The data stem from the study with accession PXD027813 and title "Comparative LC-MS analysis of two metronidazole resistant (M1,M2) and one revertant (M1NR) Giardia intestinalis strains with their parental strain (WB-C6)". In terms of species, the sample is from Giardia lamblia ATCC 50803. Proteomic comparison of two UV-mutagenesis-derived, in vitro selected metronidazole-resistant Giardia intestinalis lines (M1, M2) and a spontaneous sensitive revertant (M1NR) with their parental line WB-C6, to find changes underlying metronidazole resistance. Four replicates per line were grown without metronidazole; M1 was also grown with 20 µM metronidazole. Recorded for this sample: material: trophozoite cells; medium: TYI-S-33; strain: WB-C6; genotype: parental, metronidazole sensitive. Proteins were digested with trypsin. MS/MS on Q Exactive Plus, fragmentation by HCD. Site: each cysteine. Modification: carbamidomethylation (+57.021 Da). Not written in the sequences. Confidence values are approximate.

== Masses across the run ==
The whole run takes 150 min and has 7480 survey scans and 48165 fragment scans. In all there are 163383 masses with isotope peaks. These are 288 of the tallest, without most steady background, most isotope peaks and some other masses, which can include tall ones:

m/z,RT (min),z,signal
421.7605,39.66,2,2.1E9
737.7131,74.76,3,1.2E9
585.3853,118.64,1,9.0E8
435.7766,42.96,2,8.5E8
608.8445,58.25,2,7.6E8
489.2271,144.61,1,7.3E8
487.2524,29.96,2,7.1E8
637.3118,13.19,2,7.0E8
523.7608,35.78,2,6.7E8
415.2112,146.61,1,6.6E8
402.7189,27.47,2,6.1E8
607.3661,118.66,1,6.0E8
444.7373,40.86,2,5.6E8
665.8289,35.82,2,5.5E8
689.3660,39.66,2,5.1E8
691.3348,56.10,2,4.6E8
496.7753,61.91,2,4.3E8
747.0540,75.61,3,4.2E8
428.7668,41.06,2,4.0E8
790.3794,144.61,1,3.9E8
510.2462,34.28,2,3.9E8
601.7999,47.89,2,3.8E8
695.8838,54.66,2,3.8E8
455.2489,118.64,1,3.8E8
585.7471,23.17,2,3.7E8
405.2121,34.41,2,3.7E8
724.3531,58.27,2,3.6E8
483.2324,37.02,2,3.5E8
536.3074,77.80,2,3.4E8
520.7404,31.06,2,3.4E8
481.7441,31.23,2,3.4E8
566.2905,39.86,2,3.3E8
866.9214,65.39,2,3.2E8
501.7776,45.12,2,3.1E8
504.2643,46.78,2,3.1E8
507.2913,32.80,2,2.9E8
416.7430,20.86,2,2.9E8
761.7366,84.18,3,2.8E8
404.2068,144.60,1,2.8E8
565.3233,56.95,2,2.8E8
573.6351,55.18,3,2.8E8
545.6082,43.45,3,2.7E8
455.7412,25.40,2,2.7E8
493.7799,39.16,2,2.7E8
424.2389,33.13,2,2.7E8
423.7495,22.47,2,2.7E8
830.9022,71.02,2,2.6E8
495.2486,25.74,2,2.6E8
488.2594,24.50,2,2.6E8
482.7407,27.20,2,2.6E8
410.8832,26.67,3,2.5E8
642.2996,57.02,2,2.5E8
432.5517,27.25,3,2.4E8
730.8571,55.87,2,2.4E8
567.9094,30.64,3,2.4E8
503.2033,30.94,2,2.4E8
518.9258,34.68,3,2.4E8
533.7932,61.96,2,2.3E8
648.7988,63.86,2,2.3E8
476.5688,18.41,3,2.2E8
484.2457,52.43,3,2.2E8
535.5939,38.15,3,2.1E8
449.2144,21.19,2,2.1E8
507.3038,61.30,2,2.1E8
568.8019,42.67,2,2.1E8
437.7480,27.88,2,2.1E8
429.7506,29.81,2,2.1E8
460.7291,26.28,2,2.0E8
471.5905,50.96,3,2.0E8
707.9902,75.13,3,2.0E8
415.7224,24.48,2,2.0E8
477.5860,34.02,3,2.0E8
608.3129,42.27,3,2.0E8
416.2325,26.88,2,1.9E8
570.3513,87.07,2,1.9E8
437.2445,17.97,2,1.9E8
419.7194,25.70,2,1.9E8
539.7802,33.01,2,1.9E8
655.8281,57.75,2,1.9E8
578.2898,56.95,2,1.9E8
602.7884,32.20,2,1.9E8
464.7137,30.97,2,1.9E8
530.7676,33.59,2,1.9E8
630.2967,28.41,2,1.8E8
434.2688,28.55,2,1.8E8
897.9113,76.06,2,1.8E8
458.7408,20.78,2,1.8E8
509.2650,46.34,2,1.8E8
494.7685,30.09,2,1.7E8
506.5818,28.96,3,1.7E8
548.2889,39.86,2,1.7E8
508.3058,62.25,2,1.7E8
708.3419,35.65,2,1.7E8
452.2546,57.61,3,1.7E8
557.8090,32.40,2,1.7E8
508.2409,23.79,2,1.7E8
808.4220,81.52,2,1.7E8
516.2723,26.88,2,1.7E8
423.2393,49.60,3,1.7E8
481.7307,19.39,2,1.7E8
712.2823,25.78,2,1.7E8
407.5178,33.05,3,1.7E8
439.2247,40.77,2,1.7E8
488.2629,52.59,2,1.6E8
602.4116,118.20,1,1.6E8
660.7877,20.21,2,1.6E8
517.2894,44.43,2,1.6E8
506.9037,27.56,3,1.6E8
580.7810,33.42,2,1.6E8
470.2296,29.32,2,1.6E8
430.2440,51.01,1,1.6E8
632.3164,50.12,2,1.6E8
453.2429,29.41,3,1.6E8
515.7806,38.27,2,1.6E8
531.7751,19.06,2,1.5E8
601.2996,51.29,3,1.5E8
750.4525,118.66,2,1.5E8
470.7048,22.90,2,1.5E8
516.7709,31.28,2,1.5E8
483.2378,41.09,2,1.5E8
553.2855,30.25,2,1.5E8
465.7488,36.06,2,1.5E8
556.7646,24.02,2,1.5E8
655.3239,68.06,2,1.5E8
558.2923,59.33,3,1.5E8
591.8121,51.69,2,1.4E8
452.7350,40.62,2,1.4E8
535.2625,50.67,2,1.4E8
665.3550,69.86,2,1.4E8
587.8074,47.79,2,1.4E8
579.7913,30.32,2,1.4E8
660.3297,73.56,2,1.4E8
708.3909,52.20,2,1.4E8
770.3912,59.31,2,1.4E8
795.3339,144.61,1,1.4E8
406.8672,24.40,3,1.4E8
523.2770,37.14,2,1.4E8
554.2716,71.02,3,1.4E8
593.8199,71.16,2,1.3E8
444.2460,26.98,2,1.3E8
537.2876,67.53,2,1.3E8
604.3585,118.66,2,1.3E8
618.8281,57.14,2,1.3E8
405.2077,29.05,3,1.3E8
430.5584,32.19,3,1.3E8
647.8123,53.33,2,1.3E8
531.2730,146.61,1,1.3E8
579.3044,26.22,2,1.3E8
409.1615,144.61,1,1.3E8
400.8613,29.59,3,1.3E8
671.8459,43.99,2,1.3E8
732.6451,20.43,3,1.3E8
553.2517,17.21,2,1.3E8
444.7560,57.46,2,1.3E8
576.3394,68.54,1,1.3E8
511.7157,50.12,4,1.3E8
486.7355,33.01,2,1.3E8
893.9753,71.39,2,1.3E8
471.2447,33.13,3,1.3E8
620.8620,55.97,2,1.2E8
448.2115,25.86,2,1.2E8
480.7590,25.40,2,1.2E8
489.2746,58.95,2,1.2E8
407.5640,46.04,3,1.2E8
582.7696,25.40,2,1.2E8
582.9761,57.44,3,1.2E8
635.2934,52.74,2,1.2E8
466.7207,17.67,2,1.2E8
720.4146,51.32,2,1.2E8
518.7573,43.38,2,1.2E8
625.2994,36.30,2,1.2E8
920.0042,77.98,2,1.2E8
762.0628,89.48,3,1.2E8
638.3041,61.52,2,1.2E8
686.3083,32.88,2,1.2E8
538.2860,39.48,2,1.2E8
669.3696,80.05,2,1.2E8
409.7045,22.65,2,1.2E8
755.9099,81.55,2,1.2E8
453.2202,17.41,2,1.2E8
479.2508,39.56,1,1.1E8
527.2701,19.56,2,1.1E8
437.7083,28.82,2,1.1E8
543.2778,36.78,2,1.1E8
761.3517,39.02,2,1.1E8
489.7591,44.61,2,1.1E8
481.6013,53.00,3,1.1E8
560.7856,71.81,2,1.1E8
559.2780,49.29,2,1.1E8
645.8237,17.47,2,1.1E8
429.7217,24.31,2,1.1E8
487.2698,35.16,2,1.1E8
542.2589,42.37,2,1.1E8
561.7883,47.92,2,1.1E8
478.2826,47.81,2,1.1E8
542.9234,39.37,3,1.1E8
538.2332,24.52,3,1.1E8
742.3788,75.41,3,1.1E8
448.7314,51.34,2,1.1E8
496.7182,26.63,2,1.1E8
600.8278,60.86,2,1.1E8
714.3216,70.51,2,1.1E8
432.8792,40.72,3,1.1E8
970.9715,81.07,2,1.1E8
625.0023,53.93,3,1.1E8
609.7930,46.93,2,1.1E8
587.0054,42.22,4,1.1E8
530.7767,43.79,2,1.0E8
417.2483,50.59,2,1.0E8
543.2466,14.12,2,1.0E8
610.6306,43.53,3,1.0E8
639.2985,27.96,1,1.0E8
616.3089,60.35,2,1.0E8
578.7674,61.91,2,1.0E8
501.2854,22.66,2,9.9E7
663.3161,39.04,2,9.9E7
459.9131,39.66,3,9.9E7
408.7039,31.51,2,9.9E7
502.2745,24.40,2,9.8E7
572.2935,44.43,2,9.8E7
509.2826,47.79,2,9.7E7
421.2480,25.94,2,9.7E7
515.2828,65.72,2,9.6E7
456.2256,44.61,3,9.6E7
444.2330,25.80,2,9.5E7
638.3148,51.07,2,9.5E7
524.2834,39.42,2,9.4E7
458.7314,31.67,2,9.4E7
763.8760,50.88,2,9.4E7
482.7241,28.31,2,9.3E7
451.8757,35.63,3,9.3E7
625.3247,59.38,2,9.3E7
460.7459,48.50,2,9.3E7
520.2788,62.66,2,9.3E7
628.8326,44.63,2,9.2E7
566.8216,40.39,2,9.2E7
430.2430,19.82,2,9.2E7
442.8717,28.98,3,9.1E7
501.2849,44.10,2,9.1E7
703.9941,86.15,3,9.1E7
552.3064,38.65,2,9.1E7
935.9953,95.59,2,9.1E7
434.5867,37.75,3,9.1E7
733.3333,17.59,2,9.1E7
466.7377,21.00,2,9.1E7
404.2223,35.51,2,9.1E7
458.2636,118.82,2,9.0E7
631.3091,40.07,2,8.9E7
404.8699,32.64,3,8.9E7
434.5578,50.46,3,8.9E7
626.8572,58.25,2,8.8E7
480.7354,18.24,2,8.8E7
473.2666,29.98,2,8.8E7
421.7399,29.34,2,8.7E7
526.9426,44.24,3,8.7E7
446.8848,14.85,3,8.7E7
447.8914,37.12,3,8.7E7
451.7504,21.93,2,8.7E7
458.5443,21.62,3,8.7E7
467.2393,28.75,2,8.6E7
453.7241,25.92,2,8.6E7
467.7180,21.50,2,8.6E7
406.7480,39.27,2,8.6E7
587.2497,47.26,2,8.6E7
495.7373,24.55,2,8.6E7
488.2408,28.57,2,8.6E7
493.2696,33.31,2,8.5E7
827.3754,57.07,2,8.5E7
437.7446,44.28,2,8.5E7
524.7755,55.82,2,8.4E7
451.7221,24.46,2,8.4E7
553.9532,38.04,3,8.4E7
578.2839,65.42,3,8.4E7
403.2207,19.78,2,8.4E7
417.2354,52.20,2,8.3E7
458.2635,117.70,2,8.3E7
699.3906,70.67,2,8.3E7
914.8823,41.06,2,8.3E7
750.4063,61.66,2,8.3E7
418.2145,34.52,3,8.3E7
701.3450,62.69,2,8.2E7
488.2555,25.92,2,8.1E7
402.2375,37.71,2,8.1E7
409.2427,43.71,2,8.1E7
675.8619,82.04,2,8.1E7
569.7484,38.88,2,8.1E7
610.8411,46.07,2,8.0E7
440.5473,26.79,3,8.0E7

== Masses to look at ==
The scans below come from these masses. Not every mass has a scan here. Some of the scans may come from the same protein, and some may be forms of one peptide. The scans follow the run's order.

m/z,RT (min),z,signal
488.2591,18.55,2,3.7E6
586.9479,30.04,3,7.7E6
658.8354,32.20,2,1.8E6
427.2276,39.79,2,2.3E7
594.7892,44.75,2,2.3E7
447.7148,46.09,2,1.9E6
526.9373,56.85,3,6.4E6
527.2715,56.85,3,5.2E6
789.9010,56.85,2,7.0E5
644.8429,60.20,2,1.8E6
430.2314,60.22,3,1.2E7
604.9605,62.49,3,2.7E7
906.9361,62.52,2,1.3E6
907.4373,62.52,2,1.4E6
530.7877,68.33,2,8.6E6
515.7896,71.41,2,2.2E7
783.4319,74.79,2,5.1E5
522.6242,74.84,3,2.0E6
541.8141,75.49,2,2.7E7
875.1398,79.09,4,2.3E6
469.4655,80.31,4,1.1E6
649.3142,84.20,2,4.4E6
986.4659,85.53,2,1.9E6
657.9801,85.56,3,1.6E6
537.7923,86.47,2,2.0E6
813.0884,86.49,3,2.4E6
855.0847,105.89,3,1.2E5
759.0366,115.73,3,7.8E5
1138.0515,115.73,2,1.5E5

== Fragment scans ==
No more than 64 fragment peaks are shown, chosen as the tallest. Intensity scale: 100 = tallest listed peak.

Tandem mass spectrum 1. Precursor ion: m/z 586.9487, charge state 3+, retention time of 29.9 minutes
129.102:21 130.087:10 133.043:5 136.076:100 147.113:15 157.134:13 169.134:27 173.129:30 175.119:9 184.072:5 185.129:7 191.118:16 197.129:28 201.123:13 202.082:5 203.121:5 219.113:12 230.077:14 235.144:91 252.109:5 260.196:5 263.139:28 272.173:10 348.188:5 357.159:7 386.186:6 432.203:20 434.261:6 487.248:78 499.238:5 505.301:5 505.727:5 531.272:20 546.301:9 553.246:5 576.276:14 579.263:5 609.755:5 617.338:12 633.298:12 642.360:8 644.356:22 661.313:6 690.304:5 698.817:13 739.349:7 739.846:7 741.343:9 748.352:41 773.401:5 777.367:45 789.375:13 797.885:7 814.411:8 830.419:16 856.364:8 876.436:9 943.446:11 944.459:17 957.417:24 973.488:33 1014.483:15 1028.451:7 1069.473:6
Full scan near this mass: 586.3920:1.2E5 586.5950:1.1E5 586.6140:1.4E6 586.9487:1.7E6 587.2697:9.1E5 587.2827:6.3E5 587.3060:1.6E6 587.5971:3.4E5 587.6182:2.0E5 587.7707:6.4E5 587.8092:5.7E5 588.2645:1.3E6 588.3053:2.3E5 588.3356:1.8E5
Marked peaks: y1 +K (147.113), y2 +L (260.196), y4 +SS (434.261), y5 +A (505.301), y6 +H (642.360), y8 +GD (814.411), y9 +E (943.446), y10 +A (1014.483), y11^2+ +H (576.276), y12^2+ +N (633.298), y13^2+ +M (698.817), y14^2+ +V (748.352), y15^2+ +V (797.885), b2 +YV (263.139), y1-18 (129.102), y1-17 (130.087), y10-17^2+ (499.238), y13-17^2+ (690.304), y14-18^2+ (739.349), y14-17^2+ (739.846), y15-17^2+ (789.375), a2 (235.144), int. SL-28 (173.129), int. SL (201.123), int. NH (252.109), immonium Y (136.076)
Best hit: YVVMNHAEGDHASSLK via the M+1 peak
Confidence in the match: 99%
Protein: A-type flavoprotein (GL50803_0010358, E2RTY8)

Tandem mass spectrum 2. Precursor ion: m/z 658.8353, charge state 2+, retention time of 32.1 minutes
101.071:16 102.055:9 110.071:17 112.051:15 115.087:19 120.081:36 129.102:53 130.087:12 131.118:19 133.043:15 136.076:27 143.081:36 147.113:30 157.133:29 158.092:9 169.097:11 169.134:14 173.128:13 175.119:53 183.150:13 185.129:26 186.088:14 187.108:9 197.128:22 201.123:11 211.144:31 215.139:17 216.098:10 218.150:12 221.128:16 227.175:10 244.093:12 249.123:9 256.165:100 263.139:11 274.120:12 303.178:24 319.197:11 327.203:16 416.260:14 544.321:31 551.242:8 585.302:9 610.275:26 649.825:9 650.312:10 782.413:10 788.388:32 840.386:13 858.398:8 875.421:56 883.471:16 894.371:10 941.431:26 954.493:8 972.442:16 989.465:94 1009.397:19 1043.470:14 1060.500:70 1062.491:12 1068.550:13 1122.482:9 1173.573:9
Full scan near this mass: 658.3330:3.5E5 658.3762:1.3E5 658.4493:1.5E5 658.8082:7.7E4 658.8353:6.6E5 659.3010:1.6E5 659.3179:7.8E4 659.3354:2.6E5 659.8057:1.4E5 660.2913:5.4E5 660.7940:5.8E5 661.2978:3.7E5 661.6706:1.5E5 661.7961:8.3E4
Marked peaks: y1 +K (147.113), y7 (883.471), y9 +NA (1068.550), y10^2+ +T (585.302), b2 +FT (249.123), y1-18 (129.102), y1-17 (130.087), a2 (221.128), precursor-18^2+ (649.825), immonium F (120.081), immonium C(cam) (133.043)
Best hit: FTNATFVCTKK
Confidence in the match: 99%
Protein: A-type flavoprotein (GL50803_0010358, E2RTY8)

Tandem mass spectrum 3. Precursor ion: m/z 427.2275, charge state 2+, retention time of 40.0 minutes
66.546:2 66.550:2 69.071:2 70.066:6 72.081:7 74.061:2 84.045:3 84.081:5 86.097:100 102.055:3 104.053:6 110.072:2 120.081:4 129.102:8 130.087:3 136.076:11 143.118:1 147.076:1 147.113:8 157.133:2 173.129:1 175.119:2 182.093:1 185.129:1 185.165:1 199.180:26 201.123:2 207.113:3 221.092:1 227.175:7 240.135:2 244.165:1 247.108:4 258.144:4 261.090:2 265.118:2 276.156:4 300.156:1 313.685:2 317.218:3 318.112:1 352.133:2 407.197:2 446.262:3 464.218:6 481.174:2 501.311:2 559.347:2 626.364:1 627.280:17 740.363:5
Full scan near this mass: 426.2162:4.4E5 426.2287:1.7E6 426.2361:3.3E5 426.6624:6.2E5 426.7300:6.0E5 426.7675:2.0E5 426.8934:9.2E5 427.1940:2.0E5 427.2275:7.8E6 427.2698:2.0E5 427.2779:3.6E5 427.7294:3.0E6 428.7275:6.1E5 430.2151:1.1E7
Marked peaks: y1 +K (147.113), y2 +E (276.156), y3 +M (407.197), y4 +G (464.218), y5 +Y (627.280), y6 +L (740.363), b2 +IL (227.175), y1-18 (129.102), y1-17 (130.087), y2-18 (258.144), a2 (199.180), int. YG (221.092), int. ME (261.090), int. GME (318.112), int. YGM (352.133), int. YGME (481.174), immonium E-18 (84.045), immonium K-17 (84.081), immonium L/I (86.097), immonium E (102.055), immonium M (104.053), immonium Y (136.076)
Best hit: ILYGMEK
Confidence in the match: 99%
Protein: A-type flavoprotein (GL50803_0010358, E2RTY8)

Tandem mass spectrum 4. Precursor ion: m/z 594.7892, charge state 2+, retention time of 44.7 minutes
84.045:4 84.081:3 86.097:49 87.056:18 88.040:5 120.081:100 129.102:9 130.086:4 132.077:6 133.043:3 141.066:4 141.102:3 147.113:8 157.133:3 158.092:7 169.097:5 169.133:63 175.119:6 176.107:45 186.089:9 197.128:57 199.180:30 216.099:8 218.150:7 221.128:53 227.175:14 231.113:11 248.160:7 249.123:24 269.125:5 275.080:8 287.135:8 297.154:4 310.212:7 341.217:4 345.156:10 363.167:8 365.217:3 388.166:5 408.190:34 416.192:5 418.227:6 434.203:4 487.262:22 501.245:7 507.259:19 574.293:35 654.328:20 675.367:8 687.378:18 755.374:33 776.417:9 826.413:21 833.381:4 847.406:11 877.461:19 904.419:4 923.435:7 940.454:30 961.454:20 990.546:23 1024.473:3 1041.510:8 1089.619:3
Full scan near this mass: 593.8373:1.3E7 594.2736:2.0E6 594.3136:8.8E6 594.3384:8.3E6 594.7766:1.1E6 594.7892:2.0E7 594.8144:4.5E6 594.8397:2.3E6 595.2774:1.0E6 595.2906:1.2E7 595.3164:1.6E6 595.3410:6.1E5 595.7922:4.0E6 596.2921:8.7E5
Relative to scan 2, this peptide measures about 128.09 Da lighter. Recurring here: that scan's b2 and y1. Moved by the same mass: that scan's y7 to 755.374 (y6 here), y9 to 940.454 (y8 here).
Marked peaks: y1 +K (147.113), y2 +T (248.160), y3 +C (408.190), y4 +V (507.259), y5 +F (654.328), y6 +T (755.374), y7 +A (826.413), y8 +N (940.454), y9 +T (1041.510), b2 +FT (249.123), b3 +N (363.167), b4 +A (434.203), y1-18 (129.102), y1-17 (130.086), y8-17 (923.435), b2-18 (231.113), b3-18 (345.156), b4-18 (416.192), a2 (221.128), int. NA-28 (158.092), int. NA (186.089), int. TN (216.099), int. TNA-18 (269.125), int. TNA (287.135), immonium K-17 (84.081), immonium N (87.056), immonium F (120.081), immonium C(cam) (133.043)
Best hit: FTNATFVCTK
Confidence in the match: 99%
Protein: A-type flavoprotein (GL50803_0010358, E2RTY8)

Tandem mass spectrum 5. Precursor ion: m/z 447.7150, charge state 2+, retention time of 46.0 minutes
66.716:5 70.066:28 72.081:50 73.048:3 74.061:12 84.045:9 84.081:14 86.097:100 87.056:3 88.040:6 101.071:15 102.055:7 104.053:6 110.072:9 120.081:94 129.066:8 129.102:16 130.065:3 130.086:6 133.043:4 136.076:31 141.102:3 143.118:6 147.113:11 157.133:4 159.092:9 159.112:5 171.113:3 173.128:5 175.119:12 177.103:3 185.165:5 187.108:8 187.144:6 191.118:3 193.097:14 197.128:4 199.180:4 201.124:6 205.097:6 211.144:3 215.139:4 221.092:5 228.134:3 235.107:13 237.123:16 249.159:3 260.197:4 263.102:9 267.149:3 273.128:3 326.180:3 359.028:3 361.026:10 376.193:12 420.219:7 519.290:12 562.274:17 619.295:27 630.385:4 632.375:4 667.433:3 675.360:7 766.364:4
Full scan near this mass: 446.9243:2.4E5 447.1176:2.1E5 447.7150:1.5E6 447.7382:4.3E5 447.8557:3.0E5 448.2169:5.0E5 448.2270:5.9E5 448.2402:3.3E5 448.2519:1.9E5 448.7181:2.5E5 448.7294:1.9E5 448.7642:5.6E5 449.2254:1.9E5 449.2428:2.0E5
Marked peaks: y1 +R (175.119), y3 +SN (376.193), y4 +W (562.274), y5 +G (619.295), y6 +F (766.364), b2 +GA (129.066), y4-17^2+ (273.128), a2 (101.071), immonium N (87.056), immonium F (120.081), immonium W (159.092)
Best hit: GAFGWSNR
Confidence in the match: 80%
Protein: A-type flavoprotein (GL50803_0010358, E2RTY8), if the peptide is right

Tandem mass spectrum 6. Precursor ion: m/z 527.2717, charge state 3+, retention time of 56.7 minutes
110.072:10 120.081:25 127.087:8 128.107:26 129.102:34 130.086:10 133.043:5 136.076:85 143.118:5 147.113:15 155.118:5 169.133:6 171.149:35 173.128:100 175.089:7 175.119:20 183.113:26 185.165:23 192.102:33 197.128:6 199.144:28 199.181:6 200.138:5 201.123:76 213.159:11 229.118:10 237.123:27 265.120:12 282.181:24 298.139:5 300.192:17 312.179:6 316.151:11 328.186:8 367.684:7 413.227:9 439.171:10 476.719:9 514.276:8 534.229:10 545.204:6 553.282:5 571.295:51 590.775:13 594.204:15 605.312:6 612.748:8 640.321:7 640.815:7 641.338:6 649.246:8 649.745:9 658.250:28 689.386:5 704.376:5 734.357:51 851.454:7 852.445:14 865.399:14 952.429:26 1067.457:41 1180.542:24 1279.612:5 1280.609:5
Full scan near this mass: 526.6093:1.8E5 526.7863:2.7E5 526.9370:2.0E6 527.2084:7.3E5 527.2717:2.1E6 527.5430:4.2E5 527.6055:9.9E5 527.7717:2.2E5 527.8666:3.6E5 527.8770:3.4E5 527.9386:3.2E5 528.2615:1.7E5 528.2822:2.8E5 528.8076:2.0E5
Marked peaks: y1 +R (175.119), y2 +H (312.179), y3 +T (413.227), y4 +T (514.276), y5 +G (571.295), y6 +Y (734.357), y6^2+ (367.684), y7 +M (865.399), y8 +S (952.429), y8^2+ (476.719), y9 +D (1067.457), y9^2+ (534.229), y10 +L (1180.542), y10^2+ (590.775), y11 +V (1279.612), b2 +VT (201.123), b3 +V (300.192), y5-18 (553.282), b2-18 (183.113), b3-18 (282.181), a2 (173.128), int. VV-28 (171.149), int. VL-28 (185.165), int. VV (199.144), int. VL (213.159), int. LD (229.118), int. LDS-18 (298.139), int. LDS (316.151), int. VLD (328.186), immonium H (110.072), immonium Y (136.076), y11 iso1 (1280.609)
Best hit: VTVVLDSMYGTTHR via the M+1 peak
Confidence in the match: 99%
Protein: A-type flavoprotein (GL50803_0010358, E2RTY8)

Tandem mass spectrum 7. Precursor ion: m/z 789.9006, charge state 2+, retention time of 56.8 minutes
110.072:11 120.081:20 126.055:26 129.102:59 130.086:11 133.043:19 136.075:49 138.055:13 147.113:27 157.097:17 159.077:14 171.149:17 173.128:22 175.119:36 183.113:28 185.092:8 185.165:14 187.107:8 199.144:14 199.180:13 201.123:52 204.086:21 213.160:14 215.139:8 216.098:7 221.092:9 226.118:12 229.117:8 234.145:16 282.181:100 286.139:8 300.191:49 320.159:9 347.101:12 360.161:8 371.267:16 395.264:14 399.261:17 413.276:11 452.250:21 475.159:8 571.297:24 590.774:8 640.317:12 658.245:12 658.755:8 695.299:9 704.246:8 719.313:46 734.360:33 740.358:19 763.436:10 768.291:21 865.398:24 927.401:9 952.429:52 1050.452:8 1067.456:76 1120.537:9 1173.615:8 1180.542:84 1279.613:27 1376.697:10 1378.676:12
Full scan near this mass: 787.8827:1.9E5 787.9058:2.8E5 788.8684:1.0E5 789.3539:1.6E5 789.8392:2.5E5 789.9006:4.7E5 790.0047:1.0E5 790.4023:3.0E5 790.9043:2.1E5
Marked peaks: y1 +R (175.119), y5 (571.297), y6 +Y (734.360), y7 +M (865.398), y8 +S (952.429), y9 +D (1067.456), y10 +L (1180.542), y10^2+ (590.774), y11 +V (1279.613), y12 +V (1378.676), b2 +VT (201.123), b3 +V (300.191), b4 +V (399.261), b2-18 (183.113), b3-18 (282.181), a2 (173.128), a4 (371.267), int. GT (159.077), int. VV-28 (171.149), int. VL-28 (185.165), int. VV (199.144), int. VL (213.160), int. YG (221.092), int. LD (229.117), int. TVVL (413.276), immonium H (110.072), immonium Y (136.075)
Best hit: VTVVLDSMYGTTHR
Confidence in the match: 99%
Protein: A-type flavoprotein (GL50803_0010358, E2RTY8)

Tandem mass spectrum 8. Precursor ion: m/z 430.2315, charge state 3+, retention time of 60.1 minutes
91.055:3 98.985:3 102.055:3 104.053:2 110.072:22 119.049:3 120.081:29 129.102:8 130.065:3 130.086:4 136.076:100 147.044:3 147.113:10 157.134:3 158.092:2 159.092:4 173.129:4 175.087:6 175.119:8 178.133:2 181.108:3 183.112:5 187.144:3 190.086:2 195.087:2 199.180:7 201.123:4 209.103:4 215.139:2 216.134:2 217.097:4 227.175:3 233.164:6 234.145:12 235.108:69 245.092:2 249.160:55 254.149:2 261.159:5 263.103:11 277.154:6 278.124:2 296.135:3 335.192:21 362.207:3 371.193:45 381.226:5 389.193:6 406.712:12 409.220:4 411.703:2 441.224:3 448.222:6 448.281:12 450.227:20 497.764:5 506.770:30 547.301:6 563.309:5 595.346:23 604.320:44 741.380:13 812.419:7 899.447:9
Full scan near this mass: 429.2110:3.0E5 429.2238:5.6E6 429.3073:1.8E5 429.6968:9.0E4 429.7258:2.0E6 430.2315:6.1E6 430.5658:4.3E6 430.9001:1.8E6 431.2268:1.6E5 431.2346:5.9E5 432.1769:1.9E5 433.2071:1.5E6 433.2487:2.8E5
Marked peaks: y1 +R (175.119), y4 +VSW (547.301), y5 +G (604.320), y6 +H (741.380), y6^2+ (371.193), y7 +A (812.419), y7^2+ (406.712), y8 +S (899.447), y8^2+ (450.227), y9^2+ +L (506.770), y10^2+ +I (563.309), b2 +YI (277.154), y1-17 (158.092), y8-18^2+ (441.224), y9-18^2+ (497.764), a2 (249.160), int. LS-28 (173.129), int. AH-28 (181.108), int. LS-18 (183.112), int. HG (195.087), int. IL-28 (199.180), int. LS (201.123), int. AH (209.103), int. IL (227.175), int. SAH-18 (278.124), int. SAH (296.135), int. LSAH (409.220), immonium H (110.072), immonium Y (136.076), immonium W (159.092)
Best hit: YILSAHGVSWR
Confidence in the match: 99%
Protein: A-type flavoprotein (GL50803_0010358, E2RTY8)

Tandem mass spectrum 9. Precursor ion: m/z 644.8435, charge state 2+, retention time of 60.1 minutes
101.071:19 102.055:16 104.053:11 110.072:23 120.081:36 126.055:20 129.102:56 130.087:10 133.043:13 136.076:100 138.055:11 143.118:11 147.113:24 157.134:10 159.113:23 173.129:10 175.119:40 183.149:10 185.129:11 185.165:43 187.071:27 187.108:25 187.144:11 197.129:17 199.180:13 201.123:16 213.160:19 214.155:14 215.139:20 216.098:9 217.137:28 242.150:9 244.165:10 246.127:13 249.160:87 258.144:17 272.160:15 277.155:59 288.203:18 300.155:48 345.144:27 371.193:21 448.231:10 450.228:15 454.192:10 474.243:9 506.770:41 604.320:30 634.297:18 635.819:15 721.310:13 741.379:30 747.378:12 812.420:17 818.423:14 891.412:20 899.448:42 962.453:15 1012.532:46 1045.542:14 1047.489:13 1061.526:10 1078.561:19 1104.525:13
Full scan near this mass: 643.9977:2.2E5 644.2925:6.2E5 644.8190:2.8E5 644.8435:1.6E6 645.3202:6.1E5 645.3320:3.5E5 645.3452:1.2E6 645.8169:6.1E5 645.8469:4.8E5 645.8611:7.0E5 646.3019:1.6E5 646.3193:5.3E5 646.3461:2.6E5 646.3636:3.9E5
The same neutral mass as scan 8, at another charge and at about the same time. The peaks in common include that scan's y1, y5, y6, y6^2+, y7, y8, y8^2+ and y9^2+.
Marked peaks: y1 +R (175.119), y3 +SW (448.231), y5 +GV (604.320), y6 +H (741.379), y6^2+ (371.193), y7 +A (812.420), y8 +S (899.448), y8^2+ (450.228), y9 +L (1012.532), y9^2+ (506.770), b2 +YI (277.155), a2 (249.160), int. LSA (272.160), immonium H (110.072), immonium Y (136.076)
Best hit: YILSAHGVSWR
Confidence in the match: 99%
Protein: A-type flavoprotein (GL50803_0010358, E2RTY8)

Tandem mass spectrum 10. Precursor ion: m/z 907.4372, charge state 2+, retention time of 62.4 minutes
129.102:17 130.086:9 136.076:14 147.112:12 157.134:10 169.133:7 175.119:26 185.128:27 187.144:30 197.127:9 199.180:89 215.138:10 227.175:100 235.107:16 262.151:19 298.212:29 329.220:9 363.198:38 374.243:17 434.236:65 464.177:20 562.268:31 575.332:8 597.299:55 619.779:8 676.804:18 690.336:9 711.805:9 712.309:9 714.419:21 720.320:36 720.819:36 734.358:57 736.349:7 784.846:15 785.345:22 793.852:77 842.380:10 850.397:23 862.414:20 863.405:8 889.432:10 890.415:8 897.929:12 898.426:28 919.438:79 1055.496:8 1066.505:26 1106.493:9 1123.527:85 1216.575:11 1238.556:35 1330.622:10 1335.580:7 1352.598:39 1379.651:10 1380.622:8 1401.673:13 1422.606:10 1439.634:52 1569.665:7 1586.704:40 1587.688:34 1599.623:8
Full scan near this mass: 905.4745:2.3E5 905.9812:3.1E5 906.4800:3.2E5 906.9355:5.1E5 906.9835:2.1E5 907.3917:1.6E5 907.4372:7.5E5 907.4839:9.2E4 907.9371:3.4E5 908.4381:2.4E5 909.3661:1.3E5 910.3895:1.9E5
Marked peaks: y1 +R (175.119), y2 +S (262.151), y3 +T (363.198), y4 +A (434.236), y5 +Y (597.299), y6 +H (734.358), y7 +Q (862.414), y8 +G (919.438), y9 +F (1066.505), y10 +G (1123.527), y10^2+ (562.268), y11 +D (1238.556), y11^2+ (619.779), y12 +N (1352.598), y12^2+ (676.804), y13 +S (1439.634), y13^2+ (720.320), y14 +F (1586.704), y14^2+ (793.852), y15^2+ +L (850.397), b2 +IL (227.175), b3 +F (374.243), b11 (1216.575), y10-17 (1106.493), y12-17 (1335.580), y13-17 (1422.606), y13-17^2+ (711.805), y14-17 (1569.665), y14-18^2+ (784.846), y14-17^2+ (785.345), a2 (199.180), precursor-18^2+ (897.929), precursor-17^2+ (898.426), int. FS (235.107), int. FSND (464.177), immonium Y (136.076), y13-17^2+ iso1 (712.309), y13^2+ iso1 (720.819)
Best hit: ILFSNDGFGQHYATSR via the M+1 peak
Confidence in the match: 99%
Protein: A-type flavoprotein (GL50803_0010358, E2RTY8)

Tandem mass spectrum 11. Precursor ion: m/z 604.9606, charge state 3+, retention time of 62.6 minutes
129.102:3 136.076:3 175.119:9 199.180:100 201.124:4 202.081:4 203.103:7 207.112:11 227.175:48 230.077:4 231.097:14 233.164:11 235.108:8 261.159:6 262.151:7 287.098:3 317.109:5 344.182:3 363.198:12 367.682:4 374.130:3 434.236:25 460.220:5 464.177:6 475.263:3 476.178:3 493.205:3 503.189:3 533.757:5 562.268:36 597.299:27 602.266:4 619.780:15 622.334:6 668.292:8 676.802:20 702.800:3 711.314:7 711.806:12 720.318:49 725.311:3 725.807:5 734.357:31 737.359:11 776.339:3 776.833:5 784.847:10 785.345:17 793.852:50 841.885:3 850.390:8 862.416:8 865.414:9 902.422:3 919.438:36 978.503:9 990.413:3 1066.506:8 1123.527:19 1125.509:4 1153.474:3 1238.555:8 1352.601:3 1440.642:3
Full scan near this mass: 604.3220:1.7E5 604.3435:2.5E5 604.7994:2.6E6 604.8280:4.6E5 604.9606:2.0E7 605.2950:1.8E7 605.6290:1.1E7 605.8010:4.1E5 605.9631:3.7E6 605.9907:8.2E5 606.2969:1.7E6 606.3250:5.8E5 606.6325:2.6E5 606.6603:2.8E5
Marked peaks: y1 +R (175.119), y2 +S (262.151), y3 +T (363.198), y4 +A (434.236), y5 +Y (597.299), y6 +H (734.357), y6^2+ (367.682), y7 +Q (862.416), y8 +G (919.438), y8^2+ (460.220), y9 +F (1066.506), y9^2+ (533.757), y10 +G (1123.527), y10^2+ (562.268), y11 +D (1238.555), y11^2+ (619.780), y12 +N (1352.601), y12^2+ (676.802), y13^2+ +S (720.318), y14^2+ +F (793.852), y15^2+ +L (850.390), b2 +IL (227.175), y12-17^2+ (668.292), y13-18^2+ (711.314), y13-17^2+ (711.806), y14-18^2+ (784.847), y14-17^2+ (785.345), y15-17^2+ (841.885), a2 (199.180), int. SN (202.081), int. FS-28 (207.112), int. ND (230.077), int. LF-28 (233.164), int. FS (235.108), int. LF (261.159), int. NDG (287.098), int. SND (317.109), int. SNDG (374.130), int. FSND (464.177), immonium Y (136.076)
Best hit: ILFSNDGFGQHYATSR
Confidence in the match: 99%
Protein: A-type flavoprotein (GL50803_0010358, E2RTY8)
Further peaks fit a co-eluting peptide: TELQDFVNSR/2 at m/z 604.80, with b2 (231.097), b3 (344.182), y4 (475.263), y5 (622.334), y6 (737.359), y7 (865.414), y8 (978.503)

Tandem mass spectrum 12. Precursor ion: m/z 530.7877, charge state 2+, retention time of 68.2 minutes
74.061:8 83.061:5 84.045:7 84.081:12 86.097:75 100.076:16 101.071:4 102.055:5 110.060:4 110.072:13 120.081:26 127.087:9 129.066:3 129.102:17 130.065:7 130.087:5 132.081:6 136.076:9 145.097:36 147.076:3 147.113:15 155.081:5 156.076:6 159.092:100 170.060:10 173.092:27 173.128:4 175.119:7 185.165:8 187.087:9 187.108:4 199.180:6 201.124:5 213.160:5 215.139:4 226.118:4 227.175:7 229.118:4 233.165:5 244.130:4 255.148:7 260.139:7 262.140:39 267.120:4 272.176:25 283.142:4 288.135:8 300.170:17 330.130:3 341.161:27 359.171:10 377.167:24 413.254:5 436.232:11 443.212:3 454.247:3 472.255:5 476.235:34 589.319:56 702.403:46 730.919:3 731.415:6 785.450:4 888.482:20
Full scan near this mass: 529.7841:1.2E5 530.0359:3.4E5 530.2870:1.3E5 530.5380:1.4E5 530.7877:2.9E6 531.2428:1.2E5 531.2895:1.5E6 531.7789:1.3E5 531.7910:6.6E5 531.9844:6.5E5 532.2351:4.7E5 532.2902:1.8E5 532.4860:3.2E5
Marked peaks: y1 +K (147.113), y2 +D (262.140), y3 +D (377.167), y4 +V (476.235), y5 +I (589.319), y6 +L (702.403), y7 +W (888.482), b2 +AT (173.092), b3 +W (359.171), b4 +L (472.255), y1-18 (129.102), y1-17 (130.087), y2-18 (244.130), y7-17^2+ (436.232), b2-18 (155.081), b3-18 (341.161), b4-18 (454.247), a2 (145.097), int. IV-28 (185.165), int. LI-28 (199.180), int. IV (213.160), int. LI (227.175), int. TW-28 (260.139), int. WL-28 (272.176), int. TW (288.135), int. WL (300.170), int. VDD (330.130), int. WLI (413.254), int. IVDD (443.212), immonium T (74.061), immonium K-17 (84.081), immonium L/I (86.097), immonium W (159.092)
Best hit: ATWLIVDDK
Confidence in the match: 99%
Protein: A-type flavoprotein (GL50803_0010358, E2RTY8)

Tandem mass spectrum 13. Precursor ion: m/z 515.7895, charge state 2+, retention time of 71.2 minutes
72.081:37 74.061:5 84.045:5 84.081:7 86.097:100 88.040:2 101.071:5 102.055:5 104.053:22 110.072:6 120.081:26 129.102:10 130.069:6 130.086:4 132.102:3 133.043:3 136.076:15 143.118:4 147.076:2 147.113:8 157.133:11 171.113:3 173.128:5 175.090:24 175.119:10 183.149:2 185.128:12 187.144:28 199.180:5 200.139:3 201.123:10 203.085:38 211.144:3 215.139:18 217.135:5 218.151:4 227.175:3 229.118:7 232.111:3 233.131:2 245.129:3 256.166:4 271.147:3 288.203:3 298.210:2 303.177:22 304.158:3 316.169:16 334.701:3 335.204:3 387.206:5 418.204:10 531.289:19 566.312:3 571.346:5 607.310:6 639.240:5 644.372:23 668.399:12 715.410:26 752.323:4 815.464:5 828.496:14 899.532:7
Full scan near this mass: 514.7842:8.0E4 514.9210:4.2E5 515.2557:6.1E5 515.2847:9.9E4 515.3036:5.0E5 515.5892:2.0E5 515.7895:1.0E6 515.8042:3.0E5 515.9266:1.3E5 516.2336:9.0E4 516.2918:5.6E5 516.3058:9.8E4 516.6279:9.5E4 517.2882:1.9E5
Marked peaks: y1 +R (175.119), y3 +GA (303.177), y4 +D (418.204), y5 +L (531.289), y6 +L (644.372), y7 +A (715.410), y8 +L (828.496), y9 +A (899.532), b2 +MA (203.085), b3 +L (316.169), b4 +A (387.206), a2 (175.090), int. AL-28 (157.133), int. AL (185.128), int. LL-28 (199.180), int. LD-28 (201.123), int. LL (227.175), int. LD (229.118), int. ALA (256.166), int. LAL (298.210), immonium L/I (86.097), immonium D (88.040), immonium M (104.053)
Best hit: MALALLDGAR
Confidence in the match: 99%
Protein: A-type flavoprotein (GL50803_0010358, E2RTY8)

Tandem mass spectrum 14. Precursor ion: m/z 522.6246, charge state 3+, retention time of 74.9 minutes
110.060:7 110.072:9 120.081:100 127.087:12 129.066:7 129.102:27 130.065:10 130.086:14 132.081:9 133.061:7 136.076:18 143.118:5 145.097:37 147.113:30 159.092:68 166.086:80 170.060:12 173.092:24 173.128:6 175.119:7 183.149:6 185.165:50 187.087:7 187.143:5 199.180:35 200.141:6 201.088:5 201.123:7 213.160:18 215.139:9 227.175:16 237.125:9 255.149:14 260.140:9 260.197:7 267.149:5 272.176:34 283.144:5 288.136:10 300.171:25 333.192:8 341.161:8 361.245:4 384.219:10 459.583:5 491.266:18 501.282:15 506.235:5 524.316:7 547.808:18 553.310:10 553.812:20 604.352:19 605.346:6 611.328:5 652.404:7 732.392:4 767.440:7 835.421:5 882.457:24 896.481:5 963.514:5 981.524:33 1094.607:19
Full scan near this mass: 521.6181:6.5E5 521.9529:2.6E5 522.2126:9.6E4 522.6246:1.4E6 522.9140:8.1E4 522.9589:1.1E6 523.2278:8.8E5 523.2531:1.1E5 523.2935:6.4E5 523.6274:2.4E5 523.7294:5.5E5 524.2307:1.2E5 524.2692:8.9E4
Relative to scan 12, this peptide measures about 505.29 Da heavier. Shared peaks include scan 12's b2 and y1. Shifted by that mass: scan 12's y3 to 882.457 (y7 here), y4 to 981.524 (y8 here), y5 to 1094.607 (y9 here).
Marked peaks: y1 +K (147.113), y2 +L (260.197), y3 +T (361.245), y5 +KY (652.404), y6^2+ +D (384.219), y7 +D (882.457), y8 +V (981.524), y8^2+ (491.266), y9 +I (1094.607), y9^2+ (547.808), y10^2+ +L (604.352), b2 +AT (173.092), y1-18 (129.102), y1-17 (130.086), y8-18 (963.514), b3-18 (341.161), a2 (145.097), immonium Y (136.076), immonium W (159.092)
Best hit: ATWLIVDDKYTLK
Confidence in the match: 99%
Protein: A-type flavoprotein (GL50803_0010358, E2RTY8)

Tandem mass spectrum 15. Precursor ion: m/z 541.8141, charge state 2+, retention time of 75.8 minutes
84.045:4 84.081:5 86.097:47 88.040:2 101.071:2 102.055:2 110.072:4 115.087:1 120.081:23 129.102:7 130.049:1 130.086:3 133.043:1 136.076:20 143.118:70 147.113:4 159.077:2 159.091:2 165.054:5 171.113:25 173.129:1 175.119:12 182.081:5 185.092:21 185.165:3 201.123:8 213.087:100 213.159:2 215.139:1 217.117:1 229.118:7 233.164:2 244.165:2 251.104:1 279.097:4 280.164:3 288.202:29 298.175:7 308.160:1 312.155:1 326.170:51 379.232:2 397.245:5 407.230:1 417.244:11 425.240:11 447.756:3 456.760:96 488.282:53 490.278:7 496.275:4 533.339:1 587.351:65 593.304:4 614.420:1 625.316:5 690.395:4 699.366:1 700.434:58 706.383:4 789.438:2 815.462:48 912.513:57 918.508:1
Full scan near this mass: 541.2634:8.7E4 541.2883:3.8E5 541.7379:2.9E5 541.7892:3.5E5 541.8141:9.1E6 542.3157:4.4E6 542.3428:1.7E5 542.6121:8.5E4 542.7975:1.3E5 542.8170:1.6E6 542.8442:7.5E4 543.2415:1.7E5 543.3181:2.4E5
Marked peaks: y1 +R (175.119), y2 +L (288.202), y3 +E (417.244), y4 +A (488.282), y5 +V (587.351), y6 +I (700.434), y7 +D (815.462), y8 +P (912.513), y8^2+ (456.760), b2 +AV (171.113), b5 +PDI (496.275), y8-18^2+ (447.756), a2 (143.118), int. PD-28 (185.092), int. IV-28 (185.165), int. DI-28 (201.123), int. PD (213.087), int. IV (213.159), int. DI (229.118), int. VPD (312.155), int. PDI (326.170), int. VPDI (425.240), int. PDIVAE (625.316), immonium E-18 (84.045), immonium L/I (86.097), immonium D (88.040), immonium E (102.055)
Best hit: AVPDIVAELR
Confidence in the match: 99%
Protein: A-type flavoprotein (GL50803_0010358, E2RTY8)

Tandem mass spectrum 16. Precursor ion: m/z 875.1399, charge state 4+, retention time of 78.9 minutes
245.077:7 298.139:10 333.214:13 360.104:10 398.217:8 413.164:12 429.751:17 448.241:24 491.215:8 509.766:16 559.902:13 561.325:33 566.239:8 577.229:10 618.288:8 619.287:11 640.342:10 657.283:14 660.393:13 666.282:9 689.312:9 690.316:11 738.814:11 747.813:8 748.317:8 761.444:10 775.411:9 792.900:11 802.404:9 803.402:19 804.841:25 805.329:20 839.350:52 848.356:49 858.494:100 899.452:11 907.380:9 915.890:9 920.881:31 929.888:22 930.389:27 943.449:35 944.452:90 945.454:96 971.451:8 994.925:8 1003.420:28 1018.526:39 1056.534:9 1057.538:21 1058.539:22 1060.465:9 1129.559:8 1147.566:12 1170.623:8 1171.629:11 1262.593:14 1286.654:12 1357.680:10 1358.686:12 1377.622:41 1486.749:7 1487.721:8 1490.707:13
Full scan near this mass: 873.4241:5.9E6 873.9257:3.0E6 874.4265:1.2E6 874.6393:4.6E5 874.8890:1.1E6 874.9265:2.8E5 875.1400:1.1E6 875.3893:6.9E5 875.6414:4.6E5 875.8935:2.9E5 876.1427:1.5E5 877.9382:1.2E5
Marked peaks: y3 +SVK (333.214), y4 +D (448.241), y5 +I (561.325), y6 +V (660.393), y7 +T (761.444), y8 +P (858.494), y8^2+ (429.751), y9 +C (1018.526), y9^2+ (509.766), y10 +E (1147.566), y11 +D (1262.593), y12 +D (1377.622), y12^2+ (689.312), y13 +I (1490.707), b3 +IFH (398.217), b12^2+ (666.282), b13^2+ +Y (747.813), b14^2+ +N (804.841), b15^2+ +S (848.356), b16^2+ +Y (929.888), b17^2+ +F (1003.420), y10-18 (1129.559), b12-18^2+ (657.283), b13-18^2+ (738.814), b15-18^2+ (839.350), b16-18^2+ (920.881), int. DE (245.077), int. DDE (360.104), int. FIDD (491.215), b13^2+ iso1 (748.317), b16^2+ iso1 (930.389)
Best hit: IFHGYHTDEGSSYNSYFIDDECPTVIDSVK via the M+2 peak
Confidence in the match: 99%
Protein: A-type flavoprotein (GL50803_0010358, E2RTY8)

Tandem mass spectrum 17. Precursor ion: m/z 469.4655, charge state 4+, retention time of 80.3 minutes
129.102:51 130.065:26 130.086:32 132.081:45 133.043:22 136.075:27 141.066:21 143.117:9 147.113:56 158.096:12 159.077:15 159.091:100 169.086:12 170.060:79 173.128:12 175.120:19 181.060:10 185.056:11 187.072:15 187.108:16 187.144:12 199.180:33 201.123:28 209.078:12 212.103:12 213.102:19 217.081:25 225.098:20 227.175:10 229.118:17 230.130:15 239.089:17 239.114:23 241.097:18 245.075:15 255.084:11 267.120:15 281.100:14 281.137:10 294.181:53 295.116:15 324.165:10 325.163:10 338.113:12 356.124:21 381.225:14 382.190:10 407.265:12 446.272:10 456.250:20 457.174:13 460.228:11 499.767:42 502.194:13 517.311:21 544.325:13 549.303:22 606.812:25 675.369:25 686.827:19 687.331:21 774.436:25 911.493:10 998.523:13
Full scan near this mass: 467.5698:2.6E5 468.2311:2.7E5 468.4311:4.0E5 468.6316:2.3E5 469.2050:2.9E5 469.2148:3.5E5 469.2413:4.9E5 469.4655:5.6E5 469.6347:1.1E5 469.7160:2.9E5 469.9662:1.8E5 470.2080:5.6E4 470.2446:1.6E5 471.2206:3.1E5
Marked peaks: y1 +K (147.113), y2 +F (294.181), y3 +L (407.265), y4 +H (544.325), y5 +M (675.369), y6 +V (774.436), y7 +H (911.493), y7^2+ (456.250), y8 +S (998.523), y8^2+ (499.767), y9^2+ +V (549.303), y10^2+ +D (606.812), y11^2+ +C (686.827), b4 (502.194), y1-18 (129.102), y1-17 (130.086), a2 (230.130), int. VSH (324.165), int. MHL (382.190), immonium C(cam) (133.043), immonium W (159.091), y11^2+ iso1 (687.331)
Best hit: WADECDVSHVMHLFK via the M+1 peak
Confidence in the match: 99%
Protein: A-type flavoprotein (GL50803_0010358, E2RTY8)

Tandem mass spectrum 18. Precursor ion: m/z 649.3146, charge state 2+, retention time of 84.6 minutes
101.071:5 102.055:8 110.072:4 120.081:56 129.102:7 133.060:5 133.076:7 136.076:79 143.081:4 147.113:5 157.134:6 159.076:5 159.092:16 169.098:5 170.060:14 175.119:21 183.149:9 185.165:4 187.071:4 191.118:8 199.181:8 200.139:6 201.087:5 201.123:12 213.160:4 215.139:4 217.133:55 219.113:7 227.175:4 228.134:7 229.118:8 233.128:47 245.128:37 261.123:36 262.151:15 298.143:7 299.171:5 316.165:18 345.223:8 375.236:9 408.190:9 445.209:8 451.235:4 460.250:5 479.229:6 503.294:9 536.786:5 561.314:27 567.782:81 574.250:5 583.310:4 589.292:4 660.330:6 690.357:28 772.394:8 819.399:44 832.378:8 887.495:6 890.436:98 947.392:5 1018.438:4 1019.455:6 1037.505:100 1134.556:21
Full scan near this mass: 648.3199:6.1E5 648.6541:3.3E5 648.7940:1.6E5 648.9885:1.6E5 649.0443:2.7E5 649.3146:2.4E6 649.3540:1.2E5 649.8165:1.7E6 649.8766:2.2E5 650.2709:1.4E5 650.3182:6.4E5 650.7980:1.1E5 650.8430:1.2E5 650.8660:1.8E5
Marked peaks: y1 +R (175.119), y2 +S (262.151), y3 +L (375.236), y4 +W (561.314), y5 +E (690.357), y6 +E (819.399), y7 +A (890.436), y8 +F (1037.505), y9 +P (1134.556), y9^2+ (567.782), b2 +YP (261.123), b3 +F (408.190), b4 +A (479.229), a2 (233.128), a4 (451.235), int. FA-28 (191.118), int. AE (201.087), int. LS (201.123), int. PF-28 (217.133), int. FA (219.113), int. PF (245.128), int. PFA (316.165), int. PFAE (445.209), int. PFAEE (574.250), immonium E (102.055), immonium F (120.081), immonium Y (136.076), immonium W (159.092)
Best hit: YPFAEEWLSR
Confidence in the match: 99%
Protein: A-type flavoprotein (GL50803_0010358, E2RTY8)
Further peaks fit a co-eluting peptide: VEPAELTAIADGDAEDIGR/3 at m/z 647.99, with b2 (229.118), y3 (345.223), y4 (460.250), y5 (589.292), y6 (660.330), y8 (832.378), y10 (1018.438)

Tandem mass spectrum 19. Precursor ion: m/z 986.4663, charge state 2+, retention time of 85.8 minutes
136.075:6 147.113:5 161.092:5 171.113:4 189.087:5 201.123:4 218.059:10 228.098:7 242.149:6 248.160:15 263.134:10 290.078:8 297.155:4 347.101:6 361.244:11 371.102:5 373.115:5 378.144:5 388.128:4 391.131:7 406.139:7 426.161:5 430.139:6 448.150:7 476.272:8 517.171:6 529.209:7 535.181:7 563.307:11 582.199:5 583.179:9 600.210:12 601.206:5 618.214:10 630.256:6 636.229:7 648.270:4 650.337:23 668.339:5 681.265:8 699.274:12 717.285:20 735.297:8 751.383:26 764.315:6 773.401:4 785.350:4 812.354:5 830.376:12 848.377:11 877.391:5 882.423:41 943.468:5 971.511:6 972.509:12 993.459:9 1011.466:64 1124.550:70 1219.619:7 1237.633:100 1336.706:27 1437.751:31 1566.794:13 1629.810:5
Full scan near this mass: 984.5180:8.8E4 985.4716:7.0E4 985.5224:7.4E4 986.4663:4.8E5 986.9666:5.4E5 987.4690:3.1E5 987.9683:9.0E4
Marked peaks: y1 +K (147.113), y2 +T (248.160), y3 +I (361.244), y4 +D (476.272), y5 +S (563.307), y6 +S (650.337), y7 +T (751.383), y8 +M (882.423), y9 +E (1011.466), y10 +L (1124.550), y11 +L (1237.633), y12 +V (1336.706), y13 +T (1437.751), y14 +E (1566.794), b2 +ST (189.087), b4 +GC (406.139), b5 +E (535.181), b6 +T (636.229), b7 +V (735.297), b8 +L (848.377), y9-18 (993.459), y11-18 (1219.619), b3-18 (228.098), b4-18 (388.128), b5-18 (517.171), b6-18 (618.214), b7-18 (717.285), b8-18 (830.376), a2 (161.092), a4 (378.144), int. TV (201.123), int. GC (218.059), int. CE (290.078), int. GCE (347.101), int. CET-18 (373.115), int. CET (391.131), int. TGCE (448.150)
Best hit: STGCETVLLEMTSSDITK
Confidence in the match: 99%
Protein: A-type flavoprotein (GL50803_0010358, E2RTY8)

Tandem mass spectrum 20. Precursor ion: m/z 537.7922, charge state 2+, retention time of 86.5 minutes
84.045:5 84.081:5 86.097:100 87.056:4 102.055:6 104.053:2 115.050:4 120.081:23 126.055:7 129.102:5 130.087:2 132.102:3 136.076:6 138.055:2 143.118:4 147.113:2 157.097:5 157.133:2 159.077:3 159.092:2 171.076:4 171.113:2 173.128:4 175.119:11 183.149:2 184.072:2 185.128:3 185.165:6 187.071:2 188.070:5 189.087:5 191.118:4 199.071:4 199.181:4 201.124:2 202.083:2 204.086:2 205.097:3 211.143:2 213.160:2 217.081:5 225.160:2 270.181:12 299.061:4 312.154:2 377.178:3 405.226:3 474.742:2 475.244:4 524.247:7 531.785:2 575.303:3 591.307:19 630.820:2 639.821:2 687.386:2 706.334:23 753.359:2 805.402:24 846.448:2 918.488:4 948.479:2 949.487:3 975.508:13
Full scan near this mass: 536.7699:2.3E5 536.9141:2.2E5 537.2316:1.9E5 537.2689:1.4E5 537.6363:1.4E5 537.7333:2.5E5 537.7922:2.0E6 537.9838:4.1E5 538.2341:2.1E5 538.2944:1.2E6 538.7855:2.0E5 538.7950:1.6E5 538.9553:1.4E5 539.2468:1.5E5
Marked peaks: y1 +R (175.119), y3 +MV (405.226), y4 +W (591.307), y5 +D (706.334), y6 +V (805.402), y7 +I (918.488), y8 +G (975.508), b2 +VG (157.097), b3 +I (270.181), a2 (129.102), int. GI-28 (143.118), int. GI (171.113), int. IV-28 (185.165), int. IV (213.160), immonium L/I (86.097), immonium M (104.053), immonium W (159.092)
Best hit: VGIVDWMVR
Confidence in the match: 99%
Protein: A-type flavoprotein (GL50803_0010358, E2RTY8)

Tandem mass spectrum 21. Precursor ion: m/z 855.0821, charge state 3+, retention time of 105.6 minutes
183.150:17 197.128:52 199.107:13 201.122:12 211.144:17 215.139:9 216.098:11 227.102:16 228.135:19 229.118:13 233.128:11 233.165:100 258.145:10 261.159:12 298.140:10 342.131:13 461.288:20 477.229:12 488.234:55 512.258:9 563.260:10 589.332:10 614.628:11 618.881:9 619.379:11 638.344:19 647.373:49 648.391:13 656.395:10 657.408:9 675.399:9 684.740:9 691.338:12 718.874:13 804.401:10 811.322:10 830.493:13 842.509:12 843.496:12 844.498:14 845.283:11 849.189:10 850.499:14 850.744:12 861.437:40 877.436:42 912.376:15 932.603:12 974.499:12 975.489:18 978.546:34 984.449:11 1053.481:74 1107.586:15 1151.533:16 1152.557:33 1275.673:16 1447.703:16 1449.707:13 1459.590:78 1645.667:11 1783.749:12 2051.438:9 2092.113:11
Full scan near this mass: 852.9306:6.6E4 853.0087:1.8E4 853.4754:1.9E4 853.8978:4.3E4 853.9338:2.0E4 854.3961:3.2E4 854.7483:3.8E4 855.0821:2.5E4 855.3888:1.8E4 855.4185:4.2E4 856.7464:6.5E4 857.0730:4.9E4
Marked peaks: y4 (488.234), y6 +YC (811.322), y7 +T (912.376), y12 (1459.590), y13 +W (1645.667), y17^2+ (1053.481), y19^2+ +PV (1151.533), b2 +FI (261.159), a2 (233.165), int. PVPLLH (657.408)
Best hit: FIPVPLLHWPDSTFTYCPEDK via the M+1 peak
Confidence in the match: 85%
Protein: A-type flavoprotein (GL50803_0010358, E2RTY8)

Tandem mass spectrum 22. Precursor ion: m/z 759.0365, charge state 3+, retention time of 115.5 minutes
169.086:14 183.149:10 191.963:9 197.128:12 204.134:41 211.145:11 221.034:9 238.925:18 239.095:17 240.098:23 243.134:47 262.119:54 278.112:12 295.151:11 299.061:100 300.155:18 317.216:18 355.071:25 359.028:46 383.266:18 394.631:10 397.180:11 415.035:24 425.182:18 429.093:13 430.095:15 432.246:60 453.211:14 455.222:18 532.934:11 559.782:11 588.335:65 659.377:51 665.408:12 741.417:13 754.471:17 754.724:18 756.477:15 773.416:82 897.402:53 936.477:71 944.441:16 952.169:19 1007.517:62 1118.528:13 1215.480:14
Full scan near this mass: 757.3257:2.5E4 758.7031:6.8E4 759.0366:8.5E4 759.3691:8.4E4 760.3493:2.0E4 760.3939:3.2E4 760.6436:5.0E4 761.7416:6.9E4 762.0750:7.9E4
Marked peaks: y2 +GK (204.134), y3 +L (317.216), y4 +D (432.246), y6 +GV (588.335), y7 +A (659.377), y8 +N (773.416), y9 +Y (936.477), y10 +A (1007.517), b2 +FN (262.119), b3 +Y (425.182), b7 (897.402), y11-17^2+ (559.782), int. EL (243.134), int. NY (278.112)
Best hit: FNYTEELLEQAYNAGVDLGK via the M+1 peak
Confidence in the match: 99%
Protein: A-type flavoprotein (GL50803_0010358, E2RTY8)

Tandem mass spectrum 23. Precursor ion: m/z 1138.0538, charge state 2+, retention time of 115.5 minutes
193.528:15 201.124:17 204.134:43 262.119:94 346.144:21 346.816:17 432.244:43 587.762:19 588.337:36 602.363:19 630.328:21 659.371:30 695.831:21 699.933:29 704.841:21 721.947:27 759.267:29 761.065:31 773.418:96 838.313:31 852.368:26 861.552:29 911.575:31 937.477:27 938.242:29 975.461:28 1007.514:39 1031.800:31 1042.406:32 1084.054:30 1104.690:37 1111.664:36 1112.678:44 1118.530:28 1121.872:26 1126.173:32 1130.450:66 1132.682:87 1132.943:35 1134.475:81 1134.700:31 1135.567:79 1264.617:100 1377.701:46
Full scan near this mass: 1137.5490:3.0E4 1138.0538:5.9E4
Marked peaks: y2 +GK (204.134), y4 +DL (432.244), y6 +GV (588.337), y7 +A (659.371), y8 +N (773.418), y10 +AY (1007.514), y11 +Q (1135.567), y12 +E (1264.617), y13 +L (1377.701), b2 +FN (262.119)
Best hit: FNYTEELLEQAYNAGVDLGK via the M+1 peak
Confidence in the match: 99%
Protein: A-type flavoprotein (GL50803_0010358, E2RTY8)

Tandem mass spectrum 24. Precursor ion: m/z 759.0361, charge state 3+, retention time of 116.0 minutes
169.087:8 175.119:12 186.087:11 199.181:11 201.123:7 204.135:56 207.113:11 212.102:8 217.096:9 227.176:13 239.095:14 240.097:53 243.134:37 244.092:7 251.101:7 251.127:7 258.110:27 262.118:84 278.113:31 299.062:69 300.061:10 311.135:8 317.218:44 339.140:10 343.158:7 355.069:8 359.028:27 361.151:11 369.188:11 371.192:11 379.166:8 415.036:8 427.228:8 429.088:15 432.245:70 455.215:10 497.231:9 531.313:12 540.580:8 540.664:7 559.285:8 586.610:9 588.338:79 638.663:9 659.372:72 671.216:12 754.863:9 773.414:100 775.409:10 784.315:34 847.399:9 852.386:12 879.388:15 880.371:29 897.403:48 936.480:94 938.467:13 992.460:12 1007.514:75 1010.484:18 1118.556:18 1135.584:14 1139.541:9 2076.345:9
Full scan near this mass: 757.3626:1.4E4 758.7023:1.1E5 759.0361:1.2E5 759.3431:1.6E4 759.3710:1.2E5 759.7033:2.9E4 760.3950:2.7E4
Marked peaks: y2 +GK (204.135), y3 +L (317.218), y4 +D (432.245), y5 +V (531.313), y6 +G (588.338), y7 +A (659.372), y8 +N (773.414), y9 +Y (936.480), y10 +A (1007.514), y11 +Q (1135.584), b2 +FN (262.118), b6 (784.315), b7 +L (897.403), b8 +L (1010.484), y11-17 (1118.556), y11-18^2+ (559.285), b7-18 (879.388), b7-17 (880.371), int. NA (186.087), int. LL-28 (199.181), int. LL (227.176), int. EQ-18 (240.097), int. EL (243.134), int. EQ (258.110), int. NY (278.113), int. AGVD (343.158), int. LEQ (371.192)
Best hit: FNYTEELLEQAYNAGVDLGK via the M+1 peak
Confidence in the match: 99%
Protein: A-type flavoprotein (GL50803_0010358, E2RTY8)

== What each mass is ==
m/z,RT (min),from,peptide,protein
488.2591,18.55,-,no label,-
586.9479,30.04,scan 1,YVVMNHAEGDHASSLK via the M+1 peak,A-type flavoprotein (E2RTY8)
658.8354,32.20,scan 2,FTNATFVCTKK,A-type flavoprotein (E2RTY8)
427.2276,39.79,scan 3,ILYGMEK,A-type flavoprotein (E2RTY8)
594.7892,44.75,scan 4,FTNATFVCTK,A-type flavoprotein (E2RTY8)
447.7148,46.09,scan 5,GAFGWSNR (uncertain),"A-type flavoprotein (E2RTY8), if the peptide is right"
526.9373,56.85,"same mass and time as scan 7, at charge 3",VTVVLDSMYGTTHR,A-type flavoprotein (E2RTY8)
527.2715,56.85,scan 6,VTVVLDSMYGTTHR via the M+1 peak,A-type flavoprotein (E2RTY8)
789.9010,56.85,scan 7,VTVVLDSMYGTTHR,A-type flavoprotein (E2RTY8)
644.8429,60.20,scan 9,YILSAHGVSWR,A-type flavoprotein (E2RTY8)
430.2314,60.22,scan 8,YILSAHGVSWR,A-type flavoprotein (E2RTY8)
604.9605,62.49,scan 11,ILFSNDGFGQHYATSR,A-type flavoprotein (E2RTY8)
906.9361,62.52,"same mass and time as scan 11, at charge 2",ILFSNDGFGQHYATSR,A-type flavoprotein (E2RTY8)
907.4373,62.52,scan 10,ILFSNDGFGQHYATSR via the M+1 peak,A-type flavoprotein (E2RTY8)
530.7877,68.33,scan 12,ATWLIVDDK,A-type flavoprotein (E2RTY8)
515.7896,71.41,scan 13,MALALLDGAR,A-type flavoprotein (E2RTY8)
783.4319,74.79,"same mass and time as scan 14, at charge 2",ATWLIVDDKYTLK,A-type flavoprotein (E2RTY8)
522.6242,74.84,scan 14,ATWLIVDDKYTLK,A-type flavoprotein (E2RTY8)
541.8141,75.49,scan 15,AVPDIVAELR,A-type flavoprotein (E2RTY8)
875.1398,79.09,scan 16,IFHGYHTDEGSSYNSYFIDDECPTVIDSVK via the M+2 peak,A-type flavoprotein (E2RTY8)
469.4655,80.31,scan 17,WADECDVSHVMHLFK via the M+1 peak,A-type flavoprotein (E2RTY8)
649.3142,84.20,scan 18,YPFAEEWLSR,A-type flavoprotein (E2RTY8)
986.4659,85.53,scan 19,STGCETVLLEMTSSDITK,A-type flavoprotein (E2RTY8)
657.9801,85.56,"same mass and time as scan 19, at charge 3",STGCETVLLEMTSSDITK,A-type flavoprotein (E2RTY8)
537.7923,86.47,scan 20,VGIVDWMVR,A-type flavoprotein (E2RTY8)
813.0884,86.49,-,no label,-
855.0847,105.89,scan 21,FIPVPLLHWPDSTFTYCPEDK via the M+1 peak,A-type flavoprotein (E2RTY8)
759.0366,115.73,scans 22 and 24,FNYTEELLEQAYNAGVDLGK via the M+1 peak,A-type flavoprotein (E2RTY8)
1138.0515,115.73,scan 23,FNYTEELLEQAYNAGVDLGK via the M+1 peak,A-type flavoprotein (E2RTY8)

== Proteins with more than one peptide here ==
- Scans 1, 2, 3, 4, 6, 7, 8, 9, 10, 11, 12, 13, 14, 15, 16, 17, 18, 19, 20, 21, 22, 23 and 24: 18 peptides of A-type flavoprotein (GL50803_0010358, E2RTY8). These scans cover residues 20-68, 80-95, 101-111, 118-137, 145-181, 183-197, 225-235, 259-300, 356-365 and 382-401 of its 414 residues. Scan 5 may belong here too.